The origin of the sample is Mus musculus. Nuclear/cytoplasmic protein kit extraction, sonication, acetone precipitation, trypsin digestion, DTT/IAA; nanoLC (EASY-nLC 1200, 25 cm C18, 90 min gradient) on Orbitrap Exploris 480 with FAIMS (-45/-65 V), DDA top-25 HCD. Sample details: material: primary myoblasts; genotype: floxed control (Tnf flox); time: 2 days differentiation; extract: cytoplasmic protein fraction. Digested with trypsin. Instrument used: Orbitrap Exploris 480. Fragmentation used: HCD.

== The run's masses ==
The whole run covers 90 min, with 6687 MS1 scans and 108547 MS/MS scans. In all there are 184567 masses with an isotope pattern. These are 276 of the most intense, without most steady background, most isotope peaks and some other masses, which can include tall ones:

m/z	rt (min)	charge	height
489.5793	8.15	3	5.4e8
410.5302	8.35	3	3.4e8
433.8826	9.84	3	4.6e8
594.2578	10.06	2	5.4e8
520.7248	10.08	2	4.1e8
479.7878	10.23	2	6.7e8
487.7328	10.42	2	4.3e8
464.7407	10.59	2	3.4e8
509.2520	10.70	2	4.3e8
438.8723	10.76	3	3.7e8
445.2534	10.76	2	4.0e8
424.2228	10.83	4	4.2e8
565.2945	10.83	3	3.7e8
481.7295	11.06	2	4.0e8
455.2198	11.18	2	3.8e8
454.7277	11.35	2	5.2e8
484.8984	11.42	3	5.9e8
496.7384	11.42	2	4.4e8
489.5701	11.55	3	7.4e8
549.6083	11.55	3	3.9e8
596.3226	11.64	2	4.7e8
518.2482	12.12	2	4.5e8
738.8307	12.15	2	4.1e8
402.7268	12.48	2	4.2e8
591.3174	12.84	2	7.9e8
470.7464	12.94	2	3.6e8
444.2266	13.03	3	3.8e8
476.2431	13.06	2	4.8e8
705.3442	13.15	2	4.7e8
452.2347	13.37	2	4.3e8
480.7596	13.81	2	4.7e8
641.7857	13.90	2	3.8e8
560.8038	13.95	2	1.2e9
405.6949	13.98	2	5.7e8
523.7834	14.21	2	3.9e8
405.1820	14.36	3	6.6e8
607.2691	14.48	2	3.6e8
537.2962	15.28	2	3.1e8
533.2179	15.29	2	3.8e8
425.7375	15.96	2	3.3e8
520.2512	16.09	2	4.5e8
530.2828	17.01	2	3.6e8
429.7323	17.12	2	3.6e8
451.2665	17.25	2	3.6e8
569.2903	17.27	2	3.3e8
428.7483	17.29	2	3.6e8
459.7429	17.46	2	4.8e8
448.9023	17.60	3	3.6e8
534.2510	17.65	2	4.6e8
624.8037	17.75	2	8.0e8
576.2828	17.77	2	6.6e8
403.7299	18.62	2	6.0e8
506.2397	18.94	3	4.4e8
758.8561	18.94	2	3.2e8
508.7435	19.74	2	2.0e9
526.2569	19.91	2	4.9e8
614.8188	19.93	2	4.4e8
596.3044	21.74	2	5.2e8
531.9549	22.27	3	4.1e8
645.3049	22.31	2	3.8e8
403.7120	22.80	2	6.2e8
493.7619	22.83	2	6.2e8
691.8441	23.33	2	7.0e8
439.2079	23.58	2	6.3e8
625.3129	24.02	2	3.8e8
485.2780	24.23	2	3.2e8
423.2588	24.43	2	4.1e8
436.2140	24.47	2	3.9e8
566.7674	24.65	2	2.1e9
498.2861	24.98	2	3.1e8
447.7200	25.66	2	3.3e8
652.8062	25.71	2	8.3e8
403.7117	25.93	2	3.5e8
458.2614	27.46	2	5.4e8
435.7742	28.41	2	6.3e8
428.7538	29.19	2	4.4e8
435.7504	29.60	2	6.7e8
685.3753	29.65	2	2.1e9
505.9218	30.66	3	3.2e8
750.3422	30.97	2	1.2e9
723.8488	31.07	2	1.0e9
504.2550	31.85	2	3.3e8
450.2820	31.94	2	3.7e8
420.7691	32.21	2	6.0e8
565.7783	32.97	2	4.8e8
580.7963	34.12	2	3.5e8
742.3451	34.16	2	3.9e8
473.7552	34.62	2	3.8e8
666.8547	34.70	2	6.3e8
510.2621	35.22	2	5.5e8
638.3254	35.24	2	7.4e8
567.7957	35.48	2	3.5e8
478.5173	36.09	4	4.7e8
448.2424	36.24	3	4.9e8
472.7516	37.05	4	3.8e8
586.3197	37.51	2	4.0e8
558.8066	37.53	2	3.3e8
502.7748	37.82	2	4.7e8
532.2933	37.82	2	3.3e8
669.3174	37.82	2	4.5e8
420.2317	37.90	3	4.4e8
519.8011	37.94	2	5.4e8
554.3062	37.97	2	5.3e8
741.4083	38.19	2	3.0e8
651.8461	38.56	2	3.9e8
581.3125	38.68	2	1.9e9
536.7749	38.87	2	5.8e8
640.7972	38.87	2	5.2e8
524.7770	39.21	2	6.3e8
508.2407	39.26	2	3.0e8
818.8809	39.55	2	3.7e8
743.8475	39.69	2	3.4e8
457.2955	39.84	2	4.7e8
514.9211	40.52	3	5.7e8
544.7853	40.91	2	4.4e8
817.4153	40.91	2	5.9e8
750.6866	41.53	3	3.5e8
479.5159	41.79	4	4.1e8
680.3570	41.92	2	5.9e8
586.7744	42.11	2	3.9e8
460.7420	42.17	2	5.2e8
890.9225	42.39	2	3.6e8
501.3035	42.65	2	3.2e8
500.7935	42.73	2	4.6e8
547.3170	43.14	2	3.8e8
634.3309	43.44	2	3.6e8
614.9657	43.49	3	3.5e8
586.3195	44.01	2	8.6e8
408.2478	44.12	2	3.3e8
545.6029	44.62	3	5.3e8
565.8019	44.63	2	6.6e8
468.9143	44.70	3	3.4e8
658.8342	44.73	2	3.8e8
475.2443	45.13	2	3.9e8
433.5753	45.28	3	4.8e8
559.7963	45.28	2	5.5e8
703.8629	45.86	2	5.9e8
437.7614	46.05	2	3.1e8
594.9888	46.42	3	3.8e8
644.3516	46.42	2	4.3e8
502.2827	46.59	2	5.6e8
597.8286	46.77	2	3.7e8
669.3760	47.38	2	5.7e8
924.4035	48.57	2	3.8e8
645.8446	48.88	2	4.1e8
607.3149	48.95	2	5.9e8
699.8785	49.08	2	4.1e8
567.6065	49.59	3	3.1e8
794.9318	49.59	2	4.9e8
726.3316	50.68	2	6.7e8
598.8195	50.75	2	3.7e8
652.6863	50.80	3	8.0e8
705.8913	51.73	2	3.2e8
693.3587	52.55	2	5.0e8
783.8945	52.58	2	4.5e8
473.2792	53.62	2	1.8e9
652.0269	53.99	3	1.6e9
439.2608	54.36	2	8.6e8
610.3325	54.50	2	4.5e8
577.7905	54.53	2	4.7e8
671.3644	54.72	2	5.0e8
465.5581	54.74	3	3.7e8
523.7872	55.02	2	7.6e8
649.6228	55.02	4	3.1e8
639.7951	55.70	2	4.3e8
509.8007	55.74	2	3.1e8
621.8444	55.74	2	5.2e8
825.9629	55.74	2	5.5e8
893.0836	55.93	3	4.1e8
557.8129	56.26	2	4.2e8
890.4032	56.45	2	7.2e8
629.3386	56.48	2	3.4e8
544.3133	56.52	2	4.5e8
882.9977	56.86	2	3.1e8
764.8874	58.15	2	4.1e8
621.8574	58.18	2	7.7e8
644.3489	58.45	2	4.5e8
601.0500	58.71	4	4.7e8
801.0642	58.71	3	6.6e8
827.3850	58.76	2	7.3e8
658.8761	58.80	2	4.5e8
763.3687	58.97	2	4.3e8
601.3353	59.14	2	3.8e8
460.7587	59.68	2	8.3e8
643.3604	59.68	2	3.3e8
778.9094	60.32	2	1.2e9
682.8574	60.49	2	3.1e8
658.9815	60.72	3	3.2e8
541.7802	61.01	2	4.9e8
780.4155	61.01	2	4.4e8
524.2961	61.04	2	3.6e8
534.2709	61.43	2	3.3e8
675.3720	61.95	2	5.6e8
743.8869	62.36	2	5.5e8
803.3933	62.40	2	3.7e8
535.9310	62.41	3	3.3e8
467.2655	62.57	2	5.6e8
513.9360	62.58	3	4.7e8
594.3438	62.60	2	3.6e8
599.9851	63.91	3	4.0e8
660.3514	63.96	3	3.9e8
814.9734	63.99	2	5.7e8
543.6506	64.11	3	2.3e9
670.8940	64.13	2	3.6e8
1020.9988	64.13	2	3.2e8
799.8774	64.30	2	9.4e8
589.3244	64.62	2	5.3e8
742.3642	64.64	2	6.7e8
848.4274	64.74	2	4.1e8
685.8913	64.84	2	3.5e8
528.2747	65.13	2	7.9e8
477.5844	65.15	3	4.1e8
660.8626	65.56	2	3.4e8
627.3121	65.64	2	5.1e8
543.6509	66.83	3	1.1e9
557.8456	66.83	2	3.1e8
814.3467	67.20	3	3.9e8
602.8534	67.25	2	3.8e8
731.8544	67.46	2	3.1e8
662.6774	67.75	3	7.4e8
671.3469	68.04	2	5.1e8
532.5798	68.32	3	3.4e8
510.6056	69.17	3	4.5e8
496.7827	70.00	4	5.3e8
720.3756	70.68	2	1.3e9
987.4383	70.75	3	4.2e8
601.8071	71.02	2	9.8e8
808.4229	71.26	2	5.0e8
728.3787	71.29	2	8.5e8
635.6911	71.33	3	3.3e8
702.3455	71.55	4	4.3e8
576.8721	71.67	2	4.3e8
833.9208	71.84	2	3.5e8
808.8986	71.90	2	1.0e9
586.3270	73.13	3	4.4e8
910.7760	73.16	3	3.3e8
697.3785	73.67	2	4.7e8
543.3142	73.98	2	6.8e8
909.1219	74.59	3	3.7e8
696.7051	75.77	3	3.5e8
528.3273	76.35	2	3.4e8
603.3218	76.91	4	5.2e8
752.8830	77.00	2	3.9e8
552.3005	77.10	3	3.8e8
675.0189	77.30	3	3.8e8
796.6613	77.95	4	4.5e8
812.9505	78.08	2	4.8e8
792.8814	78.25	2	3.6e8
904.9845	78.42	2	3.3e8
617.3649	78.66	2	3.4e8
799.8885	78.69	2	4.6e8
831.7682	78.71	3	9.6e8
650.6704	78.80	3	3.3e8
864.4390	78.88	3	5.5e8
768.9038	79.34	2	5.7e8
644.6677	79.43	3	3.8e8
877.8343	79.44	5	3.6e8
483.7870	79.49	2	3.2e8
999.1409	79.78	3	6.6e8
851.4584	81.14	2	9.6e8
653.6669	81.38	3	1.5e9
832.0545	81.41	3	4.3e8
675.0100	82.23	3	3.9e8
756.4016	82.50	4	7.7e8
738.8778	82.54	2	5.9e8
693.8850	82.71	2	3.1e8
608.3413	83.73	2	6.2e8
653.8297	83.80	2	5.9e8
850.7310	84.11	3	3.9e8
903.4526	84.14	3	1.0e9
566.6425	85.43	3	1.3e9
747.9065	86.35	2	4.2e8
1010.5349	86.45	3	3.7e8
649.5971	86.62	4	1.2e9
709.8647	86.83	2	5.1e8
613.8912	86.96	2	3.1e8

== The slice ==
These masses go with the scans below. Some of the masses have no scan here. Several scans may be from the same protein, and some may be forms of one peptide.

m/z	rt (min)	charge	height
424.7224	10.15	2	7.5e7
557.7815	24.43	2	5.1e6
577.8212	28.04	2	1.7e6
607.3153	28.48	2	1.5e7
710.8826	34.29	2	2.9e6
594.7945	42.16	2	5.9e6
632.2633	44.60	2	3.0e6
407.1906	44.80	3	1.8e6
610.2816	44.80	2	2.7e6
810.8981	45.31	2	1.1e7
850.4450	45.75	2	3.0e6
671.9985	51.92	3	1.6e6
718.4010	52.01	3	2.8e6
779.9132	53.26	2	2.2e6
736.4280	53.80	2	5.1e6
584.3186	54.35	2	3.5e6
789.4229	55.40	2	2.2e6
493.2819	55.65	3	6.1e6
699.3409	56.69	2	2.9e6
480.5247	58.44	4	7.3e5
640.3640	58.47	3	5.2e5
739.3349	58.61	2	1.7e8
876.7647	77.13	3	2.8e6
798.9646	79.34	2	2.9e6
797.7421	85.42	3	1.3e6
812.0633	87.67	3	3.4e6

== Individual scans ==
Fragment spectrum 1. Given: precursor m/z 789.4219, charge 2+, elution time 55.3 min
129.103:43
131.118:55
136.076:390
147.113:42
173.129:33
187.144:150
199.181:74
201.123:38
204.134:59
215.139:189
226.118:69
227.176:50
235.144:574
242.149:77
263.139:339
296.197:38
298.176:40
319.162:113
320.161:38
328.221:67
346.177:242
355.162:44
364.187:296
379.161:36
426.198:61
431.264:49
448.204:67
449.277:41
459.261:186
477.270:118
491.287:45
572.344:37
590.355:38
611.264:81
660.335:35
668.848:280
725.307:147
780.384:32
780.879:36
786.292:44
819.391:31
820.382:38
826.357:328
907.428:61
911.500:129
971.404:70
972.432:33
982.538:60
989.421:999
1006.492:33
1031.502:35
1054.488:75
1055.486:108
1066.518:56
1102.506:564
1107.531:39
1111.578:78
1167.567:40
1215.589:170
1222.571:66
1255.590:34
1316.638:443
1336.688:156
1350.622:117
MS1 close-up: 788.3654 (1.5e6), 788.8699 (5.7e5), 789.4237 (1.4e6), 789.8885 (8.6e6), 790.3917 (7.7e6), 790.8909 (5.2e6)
Peak identities:
y1 147.11
y8 911.50
y9 982.54
y10 1111.58
y12 1336.69
y12 2+ 668.85
b2 242.15
y1-H2O 129.10
y12-NH3 2+ 660.34
Likeliest peptide: LQPQEAPLAAEPWK
Confidence: probable

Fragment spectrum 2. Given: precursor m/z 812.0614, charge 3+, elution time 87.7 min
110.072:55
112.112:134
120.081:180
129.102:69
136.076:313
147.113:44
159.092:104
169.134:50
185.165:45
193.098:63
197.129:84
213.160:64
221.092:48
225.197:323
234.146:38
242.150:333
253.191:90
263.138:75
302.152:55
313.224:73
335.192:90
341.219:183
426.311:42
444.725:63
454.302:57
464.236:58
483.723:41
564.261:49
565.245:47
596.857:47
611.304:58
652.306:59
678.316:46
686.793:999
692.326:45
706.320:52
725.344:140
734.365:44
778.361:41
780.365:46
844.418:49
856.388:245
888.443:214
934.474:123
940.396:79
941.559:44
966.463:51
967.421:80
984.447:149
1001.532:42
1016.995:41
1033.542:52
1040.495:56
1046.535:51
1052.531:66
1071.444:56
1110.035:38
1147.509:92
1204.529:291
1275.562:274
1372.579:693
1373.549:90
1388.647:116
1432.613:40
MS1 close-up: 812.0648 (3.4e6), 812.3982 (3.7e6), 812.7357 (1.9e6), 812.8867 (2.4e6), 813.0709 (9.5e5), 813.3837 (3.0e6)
Peak identities:
y1 147.11
y2 234.15
y3 335.19
y4 464.24
y5 611.30
y6 725.34
y7 856.39
y8 984.45
y9 1147.51
y10 1204.53
y11 1275.56
y12 1388.65
b3 242.15
b4 341.22
b5 454.30
b10 1046.54
y1-H2O 129.10
y8-NH3 967.42
y8-H2O 2+ 483.72
a4 313.22
a5 426.31
Imm-F 120.08
Imm-Y 136.08
Likeliest peptide: GALVLGYEGWLAGYQMNFETSK
Confidence: secure

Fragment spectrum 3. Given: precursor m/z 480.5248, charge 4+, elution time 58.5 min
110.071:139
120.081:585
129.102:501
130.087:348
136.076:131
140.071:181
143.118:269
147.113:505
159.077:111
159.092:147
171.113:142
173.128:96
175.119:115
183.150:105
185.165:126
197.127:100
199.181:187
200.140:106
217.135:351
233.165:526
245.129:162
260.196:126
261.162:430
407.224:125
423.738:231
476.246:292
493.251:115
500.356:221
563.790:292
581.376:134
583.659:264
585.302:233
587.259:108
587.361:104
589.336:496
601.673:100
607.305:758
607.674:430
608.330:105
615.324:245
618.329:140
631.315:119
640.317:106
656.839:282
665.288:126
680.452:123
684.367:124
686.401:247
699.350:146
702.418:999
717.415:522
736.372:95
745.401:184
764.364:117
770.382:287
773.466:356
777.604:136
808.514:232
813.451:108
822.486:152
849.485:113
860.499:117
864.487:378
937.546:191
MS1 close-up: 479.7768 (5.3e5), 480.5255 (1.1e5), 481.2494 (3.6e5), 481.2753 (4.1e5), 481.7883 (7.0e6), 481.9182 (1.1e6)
Peak identities:
y1 147.11
y2 260.20
y5 581.38
y8 937.55
y15 3+ 583.66
b2 171.11
b6 684.37
y1-H2O 129.10
y1-NH3 130.09
a2 143.12
Imm-H 110.07
Likeliest peptide: VADRLEANLEQVHLALK
Confidence: secure

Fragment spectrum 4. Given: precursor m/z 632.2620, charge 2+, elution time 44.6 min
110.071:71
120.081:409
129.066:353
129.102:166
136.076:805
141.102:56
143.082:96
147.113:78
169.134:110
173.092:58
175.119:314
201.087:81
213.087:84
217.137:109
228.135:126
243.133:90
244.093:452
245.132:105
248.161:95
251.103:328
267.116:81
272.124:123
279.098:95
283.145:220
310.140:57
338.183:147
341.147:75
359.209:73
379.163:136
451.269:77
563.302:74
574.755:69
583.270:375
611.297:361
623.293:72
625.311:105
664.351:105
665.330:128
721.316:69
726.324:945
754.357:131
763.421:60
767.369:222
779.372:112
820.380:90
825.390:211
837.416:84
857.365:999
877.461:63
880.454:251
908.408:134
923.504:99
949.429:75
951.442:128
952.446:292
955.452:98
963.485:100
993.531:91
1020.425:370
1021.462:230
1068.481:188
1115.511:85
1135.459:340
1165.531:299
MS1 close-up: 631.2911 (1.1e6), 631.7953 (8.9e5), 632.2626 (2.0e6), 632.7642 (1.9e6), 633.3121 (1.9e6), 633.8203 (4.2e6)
Peak identities:
y1 175.12
y2 338.18
y3 451.27
y4 611.30
y5 726.32
y6 857.37
y7 1020.43
y8 1135.46
b2 129.07
b3 244.09
int DY-CO 251.10
int DY 279.10
Imm-Y 136.08
Likeliest peptide: GADYMDC[+57.0215]LYR
Confidence: secure

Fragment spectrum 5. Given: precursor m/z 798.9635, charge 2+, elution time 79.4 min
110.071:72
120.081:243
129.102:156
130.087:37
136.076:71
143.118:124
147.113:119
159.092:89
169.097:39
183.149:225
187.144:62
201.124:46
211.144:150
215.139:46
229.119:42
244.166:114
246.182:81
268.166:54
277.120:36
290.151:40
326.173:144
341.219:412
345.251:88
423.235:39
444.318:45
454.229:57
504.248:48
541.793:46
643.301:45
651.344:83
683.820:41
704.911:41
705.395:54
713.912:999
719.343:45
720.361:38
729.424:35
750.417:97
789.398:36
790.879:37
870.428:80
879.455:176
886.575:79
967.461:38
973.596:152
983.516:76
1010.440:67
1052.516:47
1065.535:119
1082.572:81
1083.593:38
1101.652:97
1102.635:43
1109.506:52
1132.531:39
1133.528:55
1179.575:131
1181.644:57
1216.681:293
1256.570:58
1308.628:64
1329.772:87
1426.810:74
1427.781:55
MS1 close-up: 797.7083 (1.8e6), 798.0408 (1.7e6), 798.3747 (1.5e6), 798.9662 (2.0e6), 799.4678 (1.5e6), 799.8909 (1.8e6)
Peak identities:
y1 147.11
y2 246.18
y3 345.25
y4 444.32
y9 973.60
y10 1101.65
y11 1216.68
y12 1329.77
y13 1426.81
y13 2+ 713.91
b3 268.17
y1-H2O 129.10
y1-NH3 130.09
y13-H2O 2+ 704.91
y13-NH3 2+ 705.40
a2 143.12
int PLD 326.17
int PLDQ 454.23
Likeliest peptide: GIPLDQSSELLVVVK
Confidence: secure

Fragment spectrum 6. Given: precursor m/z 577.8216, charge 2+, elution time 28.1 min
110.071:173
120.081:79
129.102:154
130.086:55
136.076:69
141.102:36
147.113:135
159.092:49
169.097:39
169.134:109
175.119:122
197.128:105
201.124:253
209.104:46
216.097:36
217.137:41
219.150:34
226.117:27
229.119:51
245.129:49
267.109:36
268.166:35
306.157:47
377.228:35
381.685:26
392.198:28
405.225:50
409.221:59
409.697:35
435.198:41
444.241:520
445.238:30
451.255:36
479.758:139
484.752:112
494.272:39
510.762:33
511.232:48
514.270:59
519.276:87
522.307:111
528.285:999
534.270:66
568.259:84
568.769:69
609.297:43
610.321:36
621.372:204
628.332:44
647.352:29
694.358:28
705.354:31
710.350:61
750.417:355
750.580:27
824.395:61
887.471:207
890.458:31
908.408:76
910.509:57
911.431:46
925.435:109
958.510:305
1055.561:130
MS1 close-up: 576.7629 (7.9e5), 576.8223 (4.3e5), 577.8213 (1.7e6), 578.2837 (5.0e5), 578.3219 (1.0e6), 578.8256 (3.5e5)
Peak identities:
y1 175.12
y3 409.22
y4 522.31
y5 621.37
y6 750.42
y7 887.47
y7 2+ 444.24
y8 958.51
y8 2+ 479.76
y9 1055.56
y9 2+ 528.29
b2 197.13
b3 268.17
b4 405.23
b5 534.27
y9-H2O 2+ 519.28
a2 169.13
a4 377.23
int PA-CO 141.10
int PA 169.10
int EV-CO 201.12
int AH 209.10
int EV 229.12
int HE 267.11
int PAH 306.16
int PAHE 435.20
int PAHEVL 647.35
Imm-H 110.07
Imm-F 120.08
Likeliest peptide: VPAHEVLFSR
Confidence: secure

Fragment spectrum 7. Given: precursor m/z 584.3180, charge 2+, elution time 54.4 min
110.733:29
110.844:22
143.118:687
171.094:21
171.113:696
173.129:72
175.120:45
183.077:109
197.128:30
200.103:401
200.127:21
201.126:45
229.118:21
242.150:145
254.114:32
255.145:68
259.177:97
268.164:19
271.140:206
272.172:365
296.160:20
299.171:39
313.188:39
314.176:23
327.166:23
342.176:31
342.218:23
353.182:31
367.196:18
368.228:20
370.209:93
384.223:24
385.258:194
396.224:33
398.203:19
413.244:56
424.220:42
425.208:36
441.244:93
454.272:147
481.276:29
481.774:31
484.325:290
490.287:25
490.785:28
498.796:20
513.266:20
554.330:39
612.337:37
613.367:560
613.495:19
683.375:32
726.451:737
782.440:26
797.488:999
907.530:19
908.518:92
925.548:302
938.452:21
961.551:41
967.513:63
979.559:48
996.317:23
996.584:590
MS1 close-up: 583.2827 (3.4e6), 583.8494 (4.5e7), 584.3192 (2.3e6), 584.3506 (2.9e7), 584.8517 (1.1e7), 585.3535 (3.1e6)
Peak identities: none made
Likeliest peptide: no peptide assigned
A peptide near this m/z would explain some peaks: AVAQALEVIPR [z=2] - b2 171.11, y1 175.12, b3 242.15, y2 272.17, b4 370.21, y3 385.26, b5 441.24, y4 484.33, b6 554.33, y5 613.37, b7 683.38, y6 726.45, b8 782.44, y7 797.49, y8 925.55, y9 996.58

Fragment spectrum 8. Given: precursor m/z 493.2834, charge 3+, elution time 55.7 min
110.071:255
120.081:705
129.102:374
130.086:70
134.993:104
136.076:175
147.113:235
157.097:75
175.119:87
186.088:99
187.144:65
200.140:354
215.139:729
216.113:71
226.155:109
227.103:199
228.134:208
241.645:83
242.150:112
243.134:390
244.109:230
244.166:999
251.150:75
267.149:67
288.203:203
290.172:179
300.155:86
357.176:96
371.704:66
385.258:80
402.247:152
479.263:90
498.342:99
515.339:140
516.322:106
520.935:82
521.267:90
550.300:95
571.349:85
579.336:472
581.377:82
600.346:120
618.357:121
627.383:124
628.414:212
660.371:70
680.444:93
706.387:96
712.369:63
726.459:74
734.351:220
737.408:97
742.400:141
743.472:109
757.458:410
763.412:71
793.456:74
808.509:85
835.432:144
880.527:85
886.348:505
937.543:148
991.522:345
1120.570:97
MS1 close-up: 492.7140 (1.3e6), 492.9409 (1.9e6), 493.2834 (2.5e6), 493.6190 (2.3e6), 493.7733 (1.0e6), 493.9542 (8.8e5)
Compared with scan 3, this peptide measures about 441.24 Da lighter. The peaks in common include scan 3's y1, y5 and y8.
Peak identities:
y1 147.11
y5 581.38
y6 680.44
y7 808.51
y8 937.54
y11 2+ 618.36
b2 243.13
y1-H2O 129.10
y1-NH3 130.09
a2 215.14
Imm-H 110.07
Likeliest peptide: LEANLEQVHLALK
Confidence: secure

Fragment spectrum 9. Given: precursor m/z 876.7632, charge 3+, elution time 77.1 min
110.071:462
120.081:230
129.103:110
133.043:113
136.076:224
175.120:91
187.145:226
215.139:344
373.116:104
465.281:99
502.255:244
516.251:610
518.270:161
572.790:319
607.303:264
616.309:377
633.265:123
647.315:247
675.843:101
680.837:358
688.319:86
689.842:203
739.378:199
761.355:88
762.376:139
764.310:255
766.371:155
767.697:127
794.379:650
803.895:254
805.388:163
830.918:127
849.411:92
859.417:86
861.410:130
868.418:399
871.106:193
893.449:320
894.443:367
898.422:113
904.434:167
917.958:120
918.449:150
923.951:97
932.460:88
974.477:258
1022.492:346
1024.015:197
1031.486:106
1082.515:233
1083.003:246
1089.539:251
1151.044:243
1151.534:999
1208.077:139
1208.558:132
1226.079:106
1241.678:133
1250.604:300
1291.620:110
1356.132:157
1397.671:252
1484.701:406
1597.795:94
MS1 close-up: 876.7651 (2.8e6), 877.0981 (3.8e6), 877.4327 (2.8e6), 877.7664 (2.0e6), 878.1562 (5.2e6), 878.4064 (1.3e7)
Peak identities:
y1 175.12
y4 518.27
y5 647.32
y6 794.38
y7 893.45
y8 1022.49
y9 1151.53
y10 1250.60
y11 1397.67
y12 1484.70
y13 1597.80
y19 2+ 1082.52
y20 2+ 1151.04
y21 3+ 805.39
b2 215.14
b4 465.28
b7 766.37
b9 894.44
b10 1031.49
b10 2+ 516.25
b11 2+ 572.79
b12 2+ 616.31
b13 2+ 689.84
b14 2+ 739.38
b15 2+ 803.90
b16 2+ 868.42
b17 2+ 917.96
b12-H2O 2+ 607.30
b13-H2O 2+ 680.84
b16-H2O 2+ 859.42
a2 187.15
Imm-H 110.07
Imm-F 120.08
Likeliest peptide: TLLHDADAGHLSFVEEVFENQTR
Confidence: secure

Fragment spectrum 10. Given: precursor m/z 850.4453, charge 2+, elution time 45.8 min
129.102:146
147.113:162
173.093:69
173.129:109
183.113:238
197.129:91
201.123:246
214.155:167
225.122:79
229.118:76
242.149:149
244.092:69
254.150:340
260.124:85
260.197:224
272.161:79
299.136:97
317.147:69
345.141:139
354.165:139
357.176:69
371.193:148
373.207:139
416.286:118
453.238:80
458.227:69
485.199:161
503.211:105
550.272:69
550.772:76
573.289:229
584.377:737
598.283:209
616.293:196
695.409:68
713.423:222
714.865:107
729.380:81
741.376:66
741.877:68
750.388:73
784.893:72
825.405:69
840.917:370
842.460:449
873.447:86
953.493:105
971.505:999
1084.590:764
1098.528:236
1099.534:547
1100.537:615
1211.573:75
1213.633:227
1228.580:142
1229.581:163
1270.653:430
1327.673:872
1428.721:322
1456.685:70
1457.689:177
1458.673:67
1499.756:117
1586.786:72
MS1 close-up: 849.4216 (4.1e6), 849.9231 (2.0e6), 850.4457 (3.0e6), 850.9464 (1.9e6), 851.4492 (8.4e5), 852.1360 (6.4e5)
Peak identities:
y1 147.11
y2 260.20
y4 416.29
y6 584.38
y7 713.42
y8 842.46
y9 971.51
y10 1084.59
y11 1213.63
y12 1270.65
y13 1327.67
y14 1428.72
y14 2+ 714.87
y15 1499.76
y15 2+ 750.39
y16 1586.79
b2 201.12
b3 272.16
b4 373.21
b7 616.29
b8 729.38
y1-H2O 129.10
y7-H2O 695.41
y9-H2O 953.49
y15-H2O 2+ 741.38
y15-NH3 2+ 741.88
y16-H2O 2+ 784.89
b2-H2O 183.11
b3-H2O 254.15
b7-H2O 598.28
a2 173.13
int AT 173.09
int GGE 244.09
int SAT 260.12
int SATG 317.15
int TGGE 345.14
int GGEI 357.18
Likeliest peptide: ISATGGEIEEEPAGVLK
Confidence: secure

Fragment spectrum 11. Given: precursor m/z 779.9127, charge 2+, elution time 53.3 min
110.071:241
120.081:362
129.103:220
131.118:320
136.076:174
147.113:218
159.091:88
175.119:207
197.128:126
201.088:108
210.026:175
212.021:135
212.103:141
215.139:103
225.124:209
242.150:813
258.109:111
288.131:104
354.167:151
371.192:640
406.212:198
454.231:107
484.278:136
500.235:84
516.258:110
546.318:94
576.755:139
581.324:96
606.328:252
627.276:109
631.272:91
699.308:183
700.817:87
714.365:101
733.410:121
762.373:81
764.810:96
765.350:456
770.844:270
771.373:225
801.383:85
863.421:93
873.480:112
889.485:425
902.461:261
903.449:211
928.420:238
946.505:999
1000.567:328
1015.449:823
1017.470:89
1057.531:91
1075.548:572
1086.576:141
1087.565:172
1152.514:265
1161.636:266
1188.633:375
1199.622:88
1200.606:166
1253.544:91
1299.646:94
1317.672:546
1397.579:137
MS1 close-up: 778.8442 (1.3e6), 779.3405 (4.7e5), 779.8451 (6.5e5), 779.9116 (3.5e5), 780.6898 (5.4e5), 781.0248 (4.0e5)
Peak identities:
y1 147.11
y3 406.21
y5 606.33
y8 889.49
y9 946.51
y10 1075.55
y11 1188.63
y12 1317.67
b2 242.15
b3 371.19
b4 484.28
y1-H2O 129.10
y10-H2O 1057.53
y13-H2O 2+ 714.37
b2-NH3 225.12
b3-NH3 354.17
int QE 258.11
int QELE 500.24
Likeliest peptide: LQELEGPSVSIMQK
Confidence: secure

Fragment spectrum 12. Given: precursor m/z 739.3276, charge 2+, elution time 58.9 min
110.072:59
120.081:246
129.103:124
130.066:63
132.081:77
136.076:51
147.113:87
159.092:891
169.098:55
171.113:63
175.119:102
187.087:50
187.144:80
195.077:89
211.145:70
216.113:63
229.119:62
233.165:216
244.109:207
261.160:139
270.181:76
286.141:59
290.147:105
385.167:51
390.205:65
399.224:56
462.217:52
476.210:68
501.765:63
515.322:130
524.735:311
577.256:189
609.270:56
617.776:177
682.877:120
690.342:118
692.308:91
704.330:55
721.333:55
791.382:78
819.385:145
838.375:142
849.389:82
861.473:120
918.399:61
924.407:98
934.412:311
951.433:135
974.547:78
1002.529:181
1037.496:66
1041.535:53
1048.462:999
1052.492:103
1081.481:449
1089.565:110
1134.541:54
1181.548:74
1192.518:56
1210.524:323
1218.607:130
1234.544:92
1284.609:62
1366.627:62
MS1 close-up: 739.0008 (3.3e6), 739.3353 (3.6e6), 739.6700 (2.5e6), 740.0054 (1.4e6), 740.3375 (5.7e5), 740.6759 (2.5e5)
Peak identities:
y1 147.11
y4 462.22
y6 692.31
y7 791.38
y8 2+ 476.21
y9 1048.46
y9 2+ 524.74
y10 1234.54
y10 2+ 617.78
b2 244.11
y1-H2O 129.10
a2 216.11
Imm-W 159.09
Likeliest peptide: GWWPC[+57.0215]VTEEGEK
Confidence: secure

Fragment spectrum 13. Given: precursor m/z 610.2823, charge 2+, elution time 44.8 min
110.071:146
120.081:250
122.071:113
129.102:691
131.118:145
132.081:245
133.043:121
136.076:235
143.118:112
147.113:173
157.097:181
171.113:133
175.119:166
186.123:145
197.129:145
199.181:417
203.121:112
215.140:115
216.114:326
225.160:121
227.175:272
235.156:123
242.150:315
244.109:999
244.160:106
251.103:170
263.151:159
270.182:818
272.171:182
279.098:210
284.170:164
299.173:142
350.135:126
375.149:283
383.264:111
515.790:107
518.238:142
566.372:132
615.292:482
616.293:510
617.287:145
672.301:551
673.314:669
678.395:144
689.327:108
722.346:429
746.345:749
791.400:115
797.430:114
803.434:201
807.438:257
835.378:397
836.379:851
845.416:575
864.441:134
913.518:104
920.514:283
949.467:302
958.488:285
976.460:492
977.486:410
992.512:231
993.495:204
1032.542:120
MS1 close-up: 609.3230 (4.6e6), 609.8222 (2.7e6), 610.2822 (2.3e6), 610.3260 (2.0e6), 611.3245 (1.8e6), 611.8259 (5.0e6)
Peak identities:
y1 147.11
y2 284.17
y5 689.33
y6 746.35
y7 845.42
y8 976.46
b2 244.11
b3 375.15
y1-H2O 129.10
y5-NH3 672.30
a2 216.11
Imm-H 110.07
Imm-F 120.08
Likeliest peptide: GWMVGFEEHK
Confidence: secure

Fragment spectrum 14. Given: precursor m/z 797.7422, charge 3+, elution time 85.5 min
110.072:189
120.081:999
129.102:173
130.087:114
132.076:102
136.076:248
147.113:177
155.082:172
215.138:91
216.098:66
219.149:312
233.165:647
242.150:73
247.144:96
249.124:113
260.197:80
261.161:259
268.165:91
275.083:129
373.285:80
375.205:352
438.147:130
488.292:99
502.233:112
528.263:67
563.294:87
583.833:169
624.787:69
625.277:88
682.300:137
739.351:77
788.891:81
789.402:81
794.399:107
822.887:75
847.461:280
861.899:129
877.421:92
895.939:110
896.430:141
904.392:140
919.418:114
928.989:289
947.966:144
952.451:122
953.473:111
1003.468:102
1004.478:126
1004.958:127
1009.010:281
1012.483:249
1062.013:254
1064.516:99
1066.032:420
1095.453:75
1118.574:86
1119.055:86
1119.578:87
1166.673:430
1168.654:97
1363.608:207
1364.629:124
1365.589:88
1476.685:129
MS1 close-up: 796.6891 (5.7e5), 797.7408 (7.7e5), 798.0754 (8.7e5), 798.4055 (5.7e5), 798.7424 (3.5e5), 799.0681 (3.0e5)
Peak identities:
y1 147.11
y11 2+ 624.79
y12 1363.61
y12 2+ 682.30
y13 1476.69
y16 2+ 895.94
y17 2+ 952.45
b2 247.14
b3 375.21
b4 488.29
b18 2+ 1009.01
y1-H2O 129.10
y1-NH3 130.09
y19-NH3 2+ 1064.52
a2 219.15
Imm-H 110.07
Imm-F 120.08
Likeliest peptide: FVQLINTVLN[+0.9840]GDQHFMSALDK
Confidence: probable

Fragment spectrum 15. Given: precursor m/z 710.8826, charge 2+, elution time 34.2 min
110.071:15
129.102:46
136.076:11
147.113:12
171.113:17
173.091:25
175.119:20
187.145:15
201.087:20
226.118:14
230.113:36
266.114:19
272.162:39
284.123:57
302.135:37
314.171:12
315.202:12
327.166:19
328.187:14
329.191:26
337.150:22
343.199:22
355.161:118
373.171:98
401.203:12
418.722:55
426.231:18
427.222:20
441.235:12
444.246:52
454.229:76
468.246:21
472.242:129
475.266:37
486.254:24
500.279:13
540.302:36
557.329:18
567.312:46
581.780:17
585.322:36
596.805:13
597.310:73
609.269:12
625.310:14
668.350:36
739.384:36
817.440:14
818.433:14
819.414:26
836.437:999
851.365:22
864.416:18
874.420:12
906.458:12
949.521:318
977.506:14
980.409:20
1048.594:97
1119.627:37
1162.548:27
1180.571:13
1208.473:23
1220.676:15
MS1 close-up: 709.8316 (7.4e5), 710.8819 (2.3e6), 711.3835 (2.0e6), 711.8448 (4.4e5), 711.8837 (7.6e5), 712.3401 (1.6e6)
Peak identities:
y1 175.12
y3 329.19
y6 597.31
y7 668.35
y8 739.38
y9 836.44
y9 2+ 418.72
y10 949.52
y10 2+ 475.27
y11 1048.59
y12 1119.63
y13 1220.68
b2 201.09
b3 302.14
b4 373.17
b5 472.24
b6 585.32
y9-NH3 819.41
b3-H2O 284.12
b4-H2O 355.16
b5-H2O 454.23
b6-H2O 567.31
a2 173.09
a5 444.25
a6 557.33
int AV 171.11
int AGP 226.12
int TAV 272.16
int ATAV 343.20
Likeliest peptide: EATAVLPAAGPNPGR
Confidence: secure

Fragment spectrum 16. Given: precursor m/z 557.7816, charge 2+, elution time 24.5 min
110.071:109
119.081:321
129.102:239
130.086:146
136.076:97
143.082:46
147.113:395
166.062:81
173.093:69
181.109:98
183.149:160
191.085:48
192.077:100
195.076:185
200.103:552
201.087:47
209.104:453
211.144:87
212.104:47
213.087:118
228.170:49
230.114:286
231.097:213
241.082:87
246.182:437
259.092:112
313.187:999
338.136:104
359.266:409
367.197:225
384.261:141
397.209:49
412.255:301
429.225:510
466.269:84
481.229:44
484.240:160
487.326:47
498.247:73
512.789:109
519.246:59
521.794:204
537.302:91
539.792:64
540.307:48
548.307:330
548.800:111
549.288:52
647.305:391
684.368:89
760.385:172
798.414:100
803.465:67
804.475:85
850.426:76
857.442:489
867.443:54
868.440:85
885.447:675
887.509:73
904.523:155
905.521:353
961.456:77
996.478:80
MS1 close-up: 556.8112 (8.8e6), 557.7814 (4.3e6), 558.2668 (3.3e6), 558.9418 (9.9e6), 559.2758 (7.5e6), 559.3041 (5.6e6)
Peak identities:
y1 147.11
y3 367.20
y4 466.27
y5 537.30
y6 684.37
y7 798.41
y8 885.45
b2 230.11
y1-H2O 129.10
y1-NH3 130.09
y8-H2O 867.44
y9-NH3 996.48
y9-H2O 2+ 498.25
b2-H2O 212.10
b2-NH3 213.09
Imm-Y 136.08
Likeliest peptide: TQSNFAVGYK
Confidence: secure

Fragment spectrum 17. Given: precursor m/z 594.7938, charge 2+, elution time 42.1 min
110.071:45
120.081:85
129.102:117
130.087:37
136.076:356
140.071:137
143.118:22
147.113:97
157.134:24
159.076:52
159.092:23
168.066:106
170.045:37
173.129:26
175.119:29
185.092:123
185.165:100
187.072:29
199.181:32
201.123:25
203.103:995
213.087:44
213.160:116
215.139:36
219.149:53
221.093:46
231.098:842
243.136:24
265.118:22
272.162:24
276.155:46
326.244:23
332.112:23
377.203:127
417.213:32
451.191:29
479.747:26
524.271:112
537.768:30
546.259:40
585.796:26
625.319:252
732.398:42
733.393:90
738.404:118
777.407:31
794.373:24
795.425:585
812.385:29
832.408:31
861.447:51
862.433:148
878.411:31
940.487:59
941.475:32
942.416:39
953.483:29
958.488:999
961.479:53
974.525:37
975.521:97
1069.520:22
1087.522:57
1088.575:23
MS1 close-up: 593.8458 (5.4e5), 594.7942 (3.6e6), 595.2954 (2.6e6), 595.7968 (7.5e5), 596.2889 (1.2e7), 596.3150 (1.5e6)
Peak identities:
y1 147.11
y2 276.16
y3 377.20
y4 524.27
y5 625.32
y6 738.40
y7 795.43
y8 958.49
y8 2+ 479.75
y9 1087.52
b2 231.10
b7 812.39
y1-H2O 129.10
y1-NH3 130.09
y7-H2O 777.41
y9-H2O 1069.52
b2-H2O 213.09
b5-H2O 546.26
b7-H2O 794.37
a2 203.10
int LT 215.14
int YG 221.09
int GLT 272.16
Imm-F 120.08
Imm-Y 136.08
Likeliest peptide: TEYGLTFTEK
Confidence: secure

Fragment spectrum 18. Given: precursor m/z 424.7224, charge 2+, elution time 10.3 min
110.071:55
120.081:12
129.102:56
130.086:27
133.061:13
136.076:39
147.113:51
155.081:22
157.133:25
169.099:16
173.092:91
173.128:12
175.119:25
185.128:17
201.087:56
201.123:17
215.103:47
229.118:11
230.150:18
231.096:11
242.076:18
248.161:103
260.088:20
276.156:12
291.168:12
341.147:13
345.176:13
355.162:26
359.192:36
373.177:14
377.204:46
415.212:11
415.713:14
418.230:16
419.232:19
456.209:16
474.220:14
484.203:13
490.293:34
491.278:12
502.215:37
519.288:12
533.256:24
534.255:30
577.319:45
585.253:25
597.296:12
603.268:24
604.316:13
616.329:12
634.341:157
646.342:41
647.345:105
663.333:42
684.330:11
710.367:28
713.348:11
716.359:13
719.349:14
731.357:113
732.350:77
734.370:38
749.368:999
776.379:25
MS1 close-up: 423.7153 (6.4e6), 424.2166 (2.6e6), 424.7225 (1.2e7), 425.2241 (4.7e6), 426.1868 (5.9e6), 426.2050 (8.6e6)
Peak identities:
y1 147.11
y2 248.16
y3 377.20
y5 577.32
y6 634.34
y7 749.37
b2 215.10
y1-H2O 129.10
y1-NH3 130.09
y2-H2O 230.15
y3-H2O 359.19
y6-H2O 616.33
y7-H2O 731.36
b4-H2O 341.15
prec-H2O 2+ 415.71
int SL-CO 173.13
int SL 201.12
int ET 231.10
int N[+0.9840]GS-H2O 242.08
int N[+0.9840]GS 260.09
Likeliest peptide: VN[+0.9840]GSLETK
Confidence: secure

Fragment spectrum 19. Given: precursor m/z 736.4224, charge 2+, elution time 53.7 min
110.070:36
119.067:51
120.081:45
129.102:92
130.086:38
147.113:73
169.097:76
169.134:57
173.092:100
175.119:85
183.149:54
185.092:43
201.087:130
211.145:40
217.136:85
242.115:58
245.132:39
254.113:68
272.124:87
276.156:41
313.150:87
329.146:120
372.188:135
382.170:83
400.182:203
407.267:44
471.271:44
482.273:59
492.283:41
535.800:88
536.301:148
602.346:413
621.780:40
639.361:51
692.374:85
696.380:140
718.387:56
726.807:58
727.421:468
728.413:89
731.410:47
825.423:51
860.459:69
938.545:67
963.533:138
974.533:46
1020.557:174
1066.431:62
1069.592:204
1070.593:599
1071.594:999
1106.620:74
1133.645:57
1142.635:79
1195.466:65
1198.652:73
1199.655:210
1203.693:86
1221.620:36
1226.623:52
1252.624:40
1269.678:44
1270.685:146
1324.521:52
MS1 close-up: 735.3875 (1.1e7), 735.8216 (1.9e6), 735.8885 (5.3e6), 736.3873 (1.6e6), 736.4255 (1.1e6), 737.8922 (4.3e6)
Peak identities:
y1 175.12
y5 471.27
y7 639.36
y8 696.38
y11 963.53
y11 2+ 482.27
y12 1020.56
y13 1133.65
b5-NH3 492.28
prec-H2O 2+ 727.42
Likeliest peptide: QPLLGPGLGPAPGAAR
Confidence: probable

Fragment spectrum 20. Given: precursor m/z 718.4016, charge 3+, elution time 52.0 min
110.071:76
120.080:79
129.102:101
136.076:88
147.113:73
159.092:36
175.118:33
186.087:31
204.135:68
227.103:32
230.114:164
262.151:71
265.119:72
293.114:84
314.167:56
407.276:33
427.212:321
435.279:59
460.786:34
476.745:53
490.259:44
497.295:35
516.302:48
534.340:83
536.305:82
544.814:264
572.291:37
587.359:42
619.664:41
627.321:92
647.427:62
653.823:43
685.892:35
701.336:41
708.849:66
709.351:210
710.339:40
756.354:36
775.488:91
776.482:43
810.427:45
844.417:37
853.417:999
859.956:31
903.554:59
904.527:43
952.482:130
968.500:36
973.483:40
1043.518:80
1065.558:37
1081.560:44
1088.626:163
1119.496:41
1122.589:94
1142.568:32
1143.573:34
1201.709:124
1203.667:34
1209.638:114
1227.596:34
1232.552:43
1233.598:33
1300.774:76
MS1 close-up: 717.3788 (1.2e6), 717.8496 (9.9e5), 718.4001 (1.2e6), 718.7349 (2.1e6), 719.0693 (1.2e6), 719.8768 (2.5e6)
Peak identities:
y1 175.12
y2 262.15
y4 490.26
y5 627.32
y5 2+ 314.17
y6 756.35
y7 853.42
y7 2+ 427.21
y8 952.48
y8 2+ 476.75
y9 1065.56
y10 1122.59
y14 2+ 810.43
y15 2+ 859.96
b4 435.28
b5 534.34
b6 647.43
b7 775.49
b8 903.55
b9 2+ 516.30
b10 1088.63
b10 2+ 544.81
b11 1201.71
b12 1300.77
b10-NH3 2+ 536.31
a4 407.28
int QG 186.09
int PE 227.10
Imm-H 110.07
Likeliest peptide: LALHVLQQQGLVPEHVESR
Confidence: secure

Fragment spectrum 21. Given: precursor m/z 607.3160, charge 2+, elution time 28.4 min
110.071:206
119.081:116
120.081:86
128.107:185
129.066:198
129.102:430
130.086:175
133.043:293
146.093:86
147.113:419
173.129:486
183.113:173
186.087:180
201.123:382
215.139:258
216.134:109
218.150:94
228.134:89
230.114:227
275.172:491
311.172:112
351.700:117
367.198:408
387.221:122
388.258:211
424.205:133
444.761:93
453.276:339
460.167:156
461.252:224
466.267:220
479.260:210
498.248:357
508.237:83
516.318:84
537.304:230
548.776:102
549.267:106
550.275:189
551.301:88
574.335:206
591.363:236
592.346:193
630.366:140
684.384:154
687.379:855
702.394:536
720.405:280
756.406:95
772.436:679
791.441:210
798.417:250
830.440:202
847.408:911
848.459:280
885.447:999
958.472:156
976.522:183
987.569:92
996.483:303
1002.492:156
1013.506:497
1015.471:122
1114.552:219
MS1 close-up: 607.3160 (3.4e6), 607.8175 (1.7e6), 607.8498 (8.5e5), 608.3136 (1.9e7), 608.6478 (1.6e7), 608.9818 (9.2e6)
Compared with scan 16, the neutral mass is about 99.07 Da heavier. The peaks in common include scan 16's y1, y3, y4, y5, y7 and y8.
Peak identities:
y1 147.11
y3 367.20
y4 466.27
y5 537.30
y7 798.42
y8 885.45
y9 1013.51
y10 1114.55
b2 201.12
y1-H2O 129.10
y1-NH3 130.09
y9-NH3 996.48
y9-H2O 2+ 498.25
y10-H2O 2+ 548.78
y10-NH3 2+ 549.27
b2-H2O 183.11
b3-H2O 311.17
a2 173.13
int AVG 228.13
Imm-F 120.08
Likeliest peptide: VTQSNFAVGYK
Confidence: secure
Probably mixed in: EIVHIQAGQC[+57.0215]GNQIGAK [z=3] - y2 218.15, y3 275.17, y4 388.26, b4 479.26, y5 516.32, b5 592.35, y7 687.38, b6 720.41, b7 791.44, y8 847.41, b8 848.46, b9 976.52

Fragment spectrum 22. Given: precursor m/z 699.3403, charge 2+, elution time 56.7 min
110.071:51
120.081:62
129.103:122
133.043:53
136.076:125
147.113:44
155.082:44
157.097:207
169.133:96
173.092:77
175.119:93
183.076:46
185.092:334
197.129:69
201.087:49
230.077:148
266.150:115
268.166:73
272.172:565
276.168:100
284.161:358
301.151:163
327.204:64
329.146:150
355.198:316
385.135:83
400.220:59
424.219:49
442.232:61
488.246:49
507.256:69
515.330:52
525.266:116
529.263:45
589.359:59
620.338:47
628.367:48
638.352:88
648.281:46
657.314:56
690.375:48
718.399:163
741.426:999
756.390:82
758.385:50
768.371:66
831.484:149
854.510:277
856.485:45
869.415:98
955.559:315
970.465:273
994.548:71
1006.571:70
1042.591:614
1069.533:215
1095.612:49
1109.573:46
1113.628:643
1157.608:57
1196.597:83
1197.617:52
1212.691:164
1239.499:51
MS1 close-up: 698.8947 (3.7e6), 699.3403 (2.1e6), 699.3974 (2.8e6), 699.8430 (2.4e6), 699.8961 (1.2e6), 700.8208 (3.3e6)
Peak identities: none made
Likeliest peptide: unassigned
A peptide near this m/z would explain some peaks: HFIMQVVC[+57.0215]EATQC[+57.0215]PDTR [z=3] - y1 175.12, y2 276.17, y4 488.25, b4 529.26, y5 648.28, b5 657.31, b6 756.39

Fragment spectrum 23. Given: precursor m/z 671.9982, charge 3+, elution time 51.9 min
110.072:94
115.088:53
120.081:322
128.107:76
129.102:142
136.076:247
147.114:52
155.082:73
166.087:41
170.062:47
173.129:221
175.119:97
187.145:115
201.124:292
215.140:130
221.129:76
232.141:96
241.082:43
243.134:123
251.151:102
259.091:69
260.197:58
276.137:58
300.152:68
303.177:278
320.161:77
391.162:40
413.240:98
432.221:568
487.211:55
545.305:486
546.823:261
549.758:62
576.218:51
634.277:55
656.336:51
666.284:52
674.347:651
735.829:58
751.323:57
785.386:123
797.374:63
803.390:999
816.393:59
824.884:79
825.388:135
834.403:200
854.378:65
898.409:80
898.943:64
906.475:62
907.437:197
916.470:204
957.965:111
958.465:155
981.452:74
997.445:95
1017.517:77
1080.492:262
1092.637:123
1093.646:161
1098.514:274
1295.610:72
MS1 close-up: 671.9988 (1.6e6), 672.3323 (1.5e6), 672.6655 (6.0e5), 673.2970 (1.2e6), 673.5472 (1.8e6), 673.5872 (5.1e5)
Peak identities:
y1 175.12
y2 232.14
y3 303.18
y4 432.22
y5 545.31
y6 674.35
y7 803.39
y8 916.47
y9 1017.52
y11 1295.61
y15 2+ 907.44
y16 2+ 957.97
b2 201.12
b7 834.40
b9 1098.51
b9 2+ 549.76
y6-H2O 656.34
y7-H2O 785.39
y14-H2O 2+ 824.88
y14-NH3 2+ 825.39
b7-H2O 816.39
b9-H2O 1080.49
a2 173.13
int TI-CO 187.15
int TI 215.14
int EE-H2O 241.08
int IE 243.13
int EE 259.09
int FQ 276.14
int FQD 391.16
Imm-F 120.08
Imm-Y 136.08
y16 2+ isotope 958.47
Likeliest peptide: VTFQDKDYTIEEIEAGR
Confidence: secure

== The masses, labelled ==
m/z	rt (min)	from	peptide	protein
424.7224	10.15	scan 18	VN[+0.9840]GSLETK	Vdac1
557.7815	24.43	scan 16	TQSNFAVGYK	Vdac1
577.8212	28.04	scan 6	VPAHEVLFSR	Dysf
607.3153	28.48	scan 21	VTQSNFAVGYK	Vdac1
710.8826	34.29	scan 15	EATAVLPAAGPNPGR	Slc49a4
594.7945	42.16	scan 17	TEYGLTFTEK	Vdac1
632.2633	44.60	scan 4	GADYMDC[+57.0215]LYR	Cul2
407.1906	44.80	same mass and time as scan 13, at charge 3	GWMVGFEEHK	Dysf
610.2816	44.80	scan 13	GWMVGFEEHK	Dysf
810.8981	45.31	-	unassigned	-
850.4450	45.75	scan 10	ISATGGEIEEEPAGVLK	Dysf
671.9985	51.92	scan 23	VTFQDKDYTIEEIEAGR	Dysf
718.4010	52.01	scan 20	LALHVLQQQGLVPEHVESR	Dysf
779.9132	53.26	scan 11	LQELEGPSVSIMQK	Col14a1
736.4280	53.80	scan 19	QPLLGPGLGPAPGAAR	Slc49a4
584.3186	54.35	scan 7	unassigned	-
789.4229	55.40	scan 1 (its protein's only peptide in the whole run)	LQPQEAPLAAEPWK	Nfkbia (rests on one peptide)
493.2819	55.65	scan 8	LEANLEQVHLALK	Dysf
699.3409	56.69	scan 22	unassigned	-
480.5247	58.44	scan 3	VADRLEANLEQVHLALK	Dysf
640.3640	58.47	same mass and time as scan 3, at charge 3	VADRLEANLEQVHLALK	Dysf
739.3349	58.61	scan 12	GWWPC[+57.0215]VTEEGEK	Dysf
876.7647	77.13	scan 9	TLLHDADAGHLSFVEEVFENQTR	Dysf
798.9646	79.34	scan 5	GIPLDQSSELLVVVK	Dysf
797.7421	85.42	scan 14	FVQLINTVLN[+0.9840]GDQHFMSALDK	Cul2
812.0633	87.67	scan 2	GALVLGYEGWLAGYQMNFETSK	Vdac1

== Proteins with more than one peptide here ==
- Scans 2, 16, 17, 18 and 21: 5 peptides of Non-selective voltage-gated ion channel VDAC1 (Vdac1, Q60932). These scans cover residues 67-74, 78-87, 153-174 and 177-187 of its 296 residues.
- Scans 3, 5, 6, 8, 9, 10, 12, 13, 20 and 23: 10 peptides of Dysferlin (Dysf, Q9ESD7). These scans cover residues 56-70, 487-503, 691-707, 819-828, 947-969, 1731-1747, 1760-1778, 1852-1861 and 1977-1988 of its 2090 residues.
- Scans 4 and 14: 2 peptides of Cullin-2 (Cul2, Q9D4H8). These scans cover residues 97-106 and 350-370 of its 745 residues.
- Scans 15 and 19: 2 peptides of Solute carrier family 49 member 4 (Slc49a4, Q8BFQ6). These scans cover residues 13-28 and 32-46 of its 478 residues.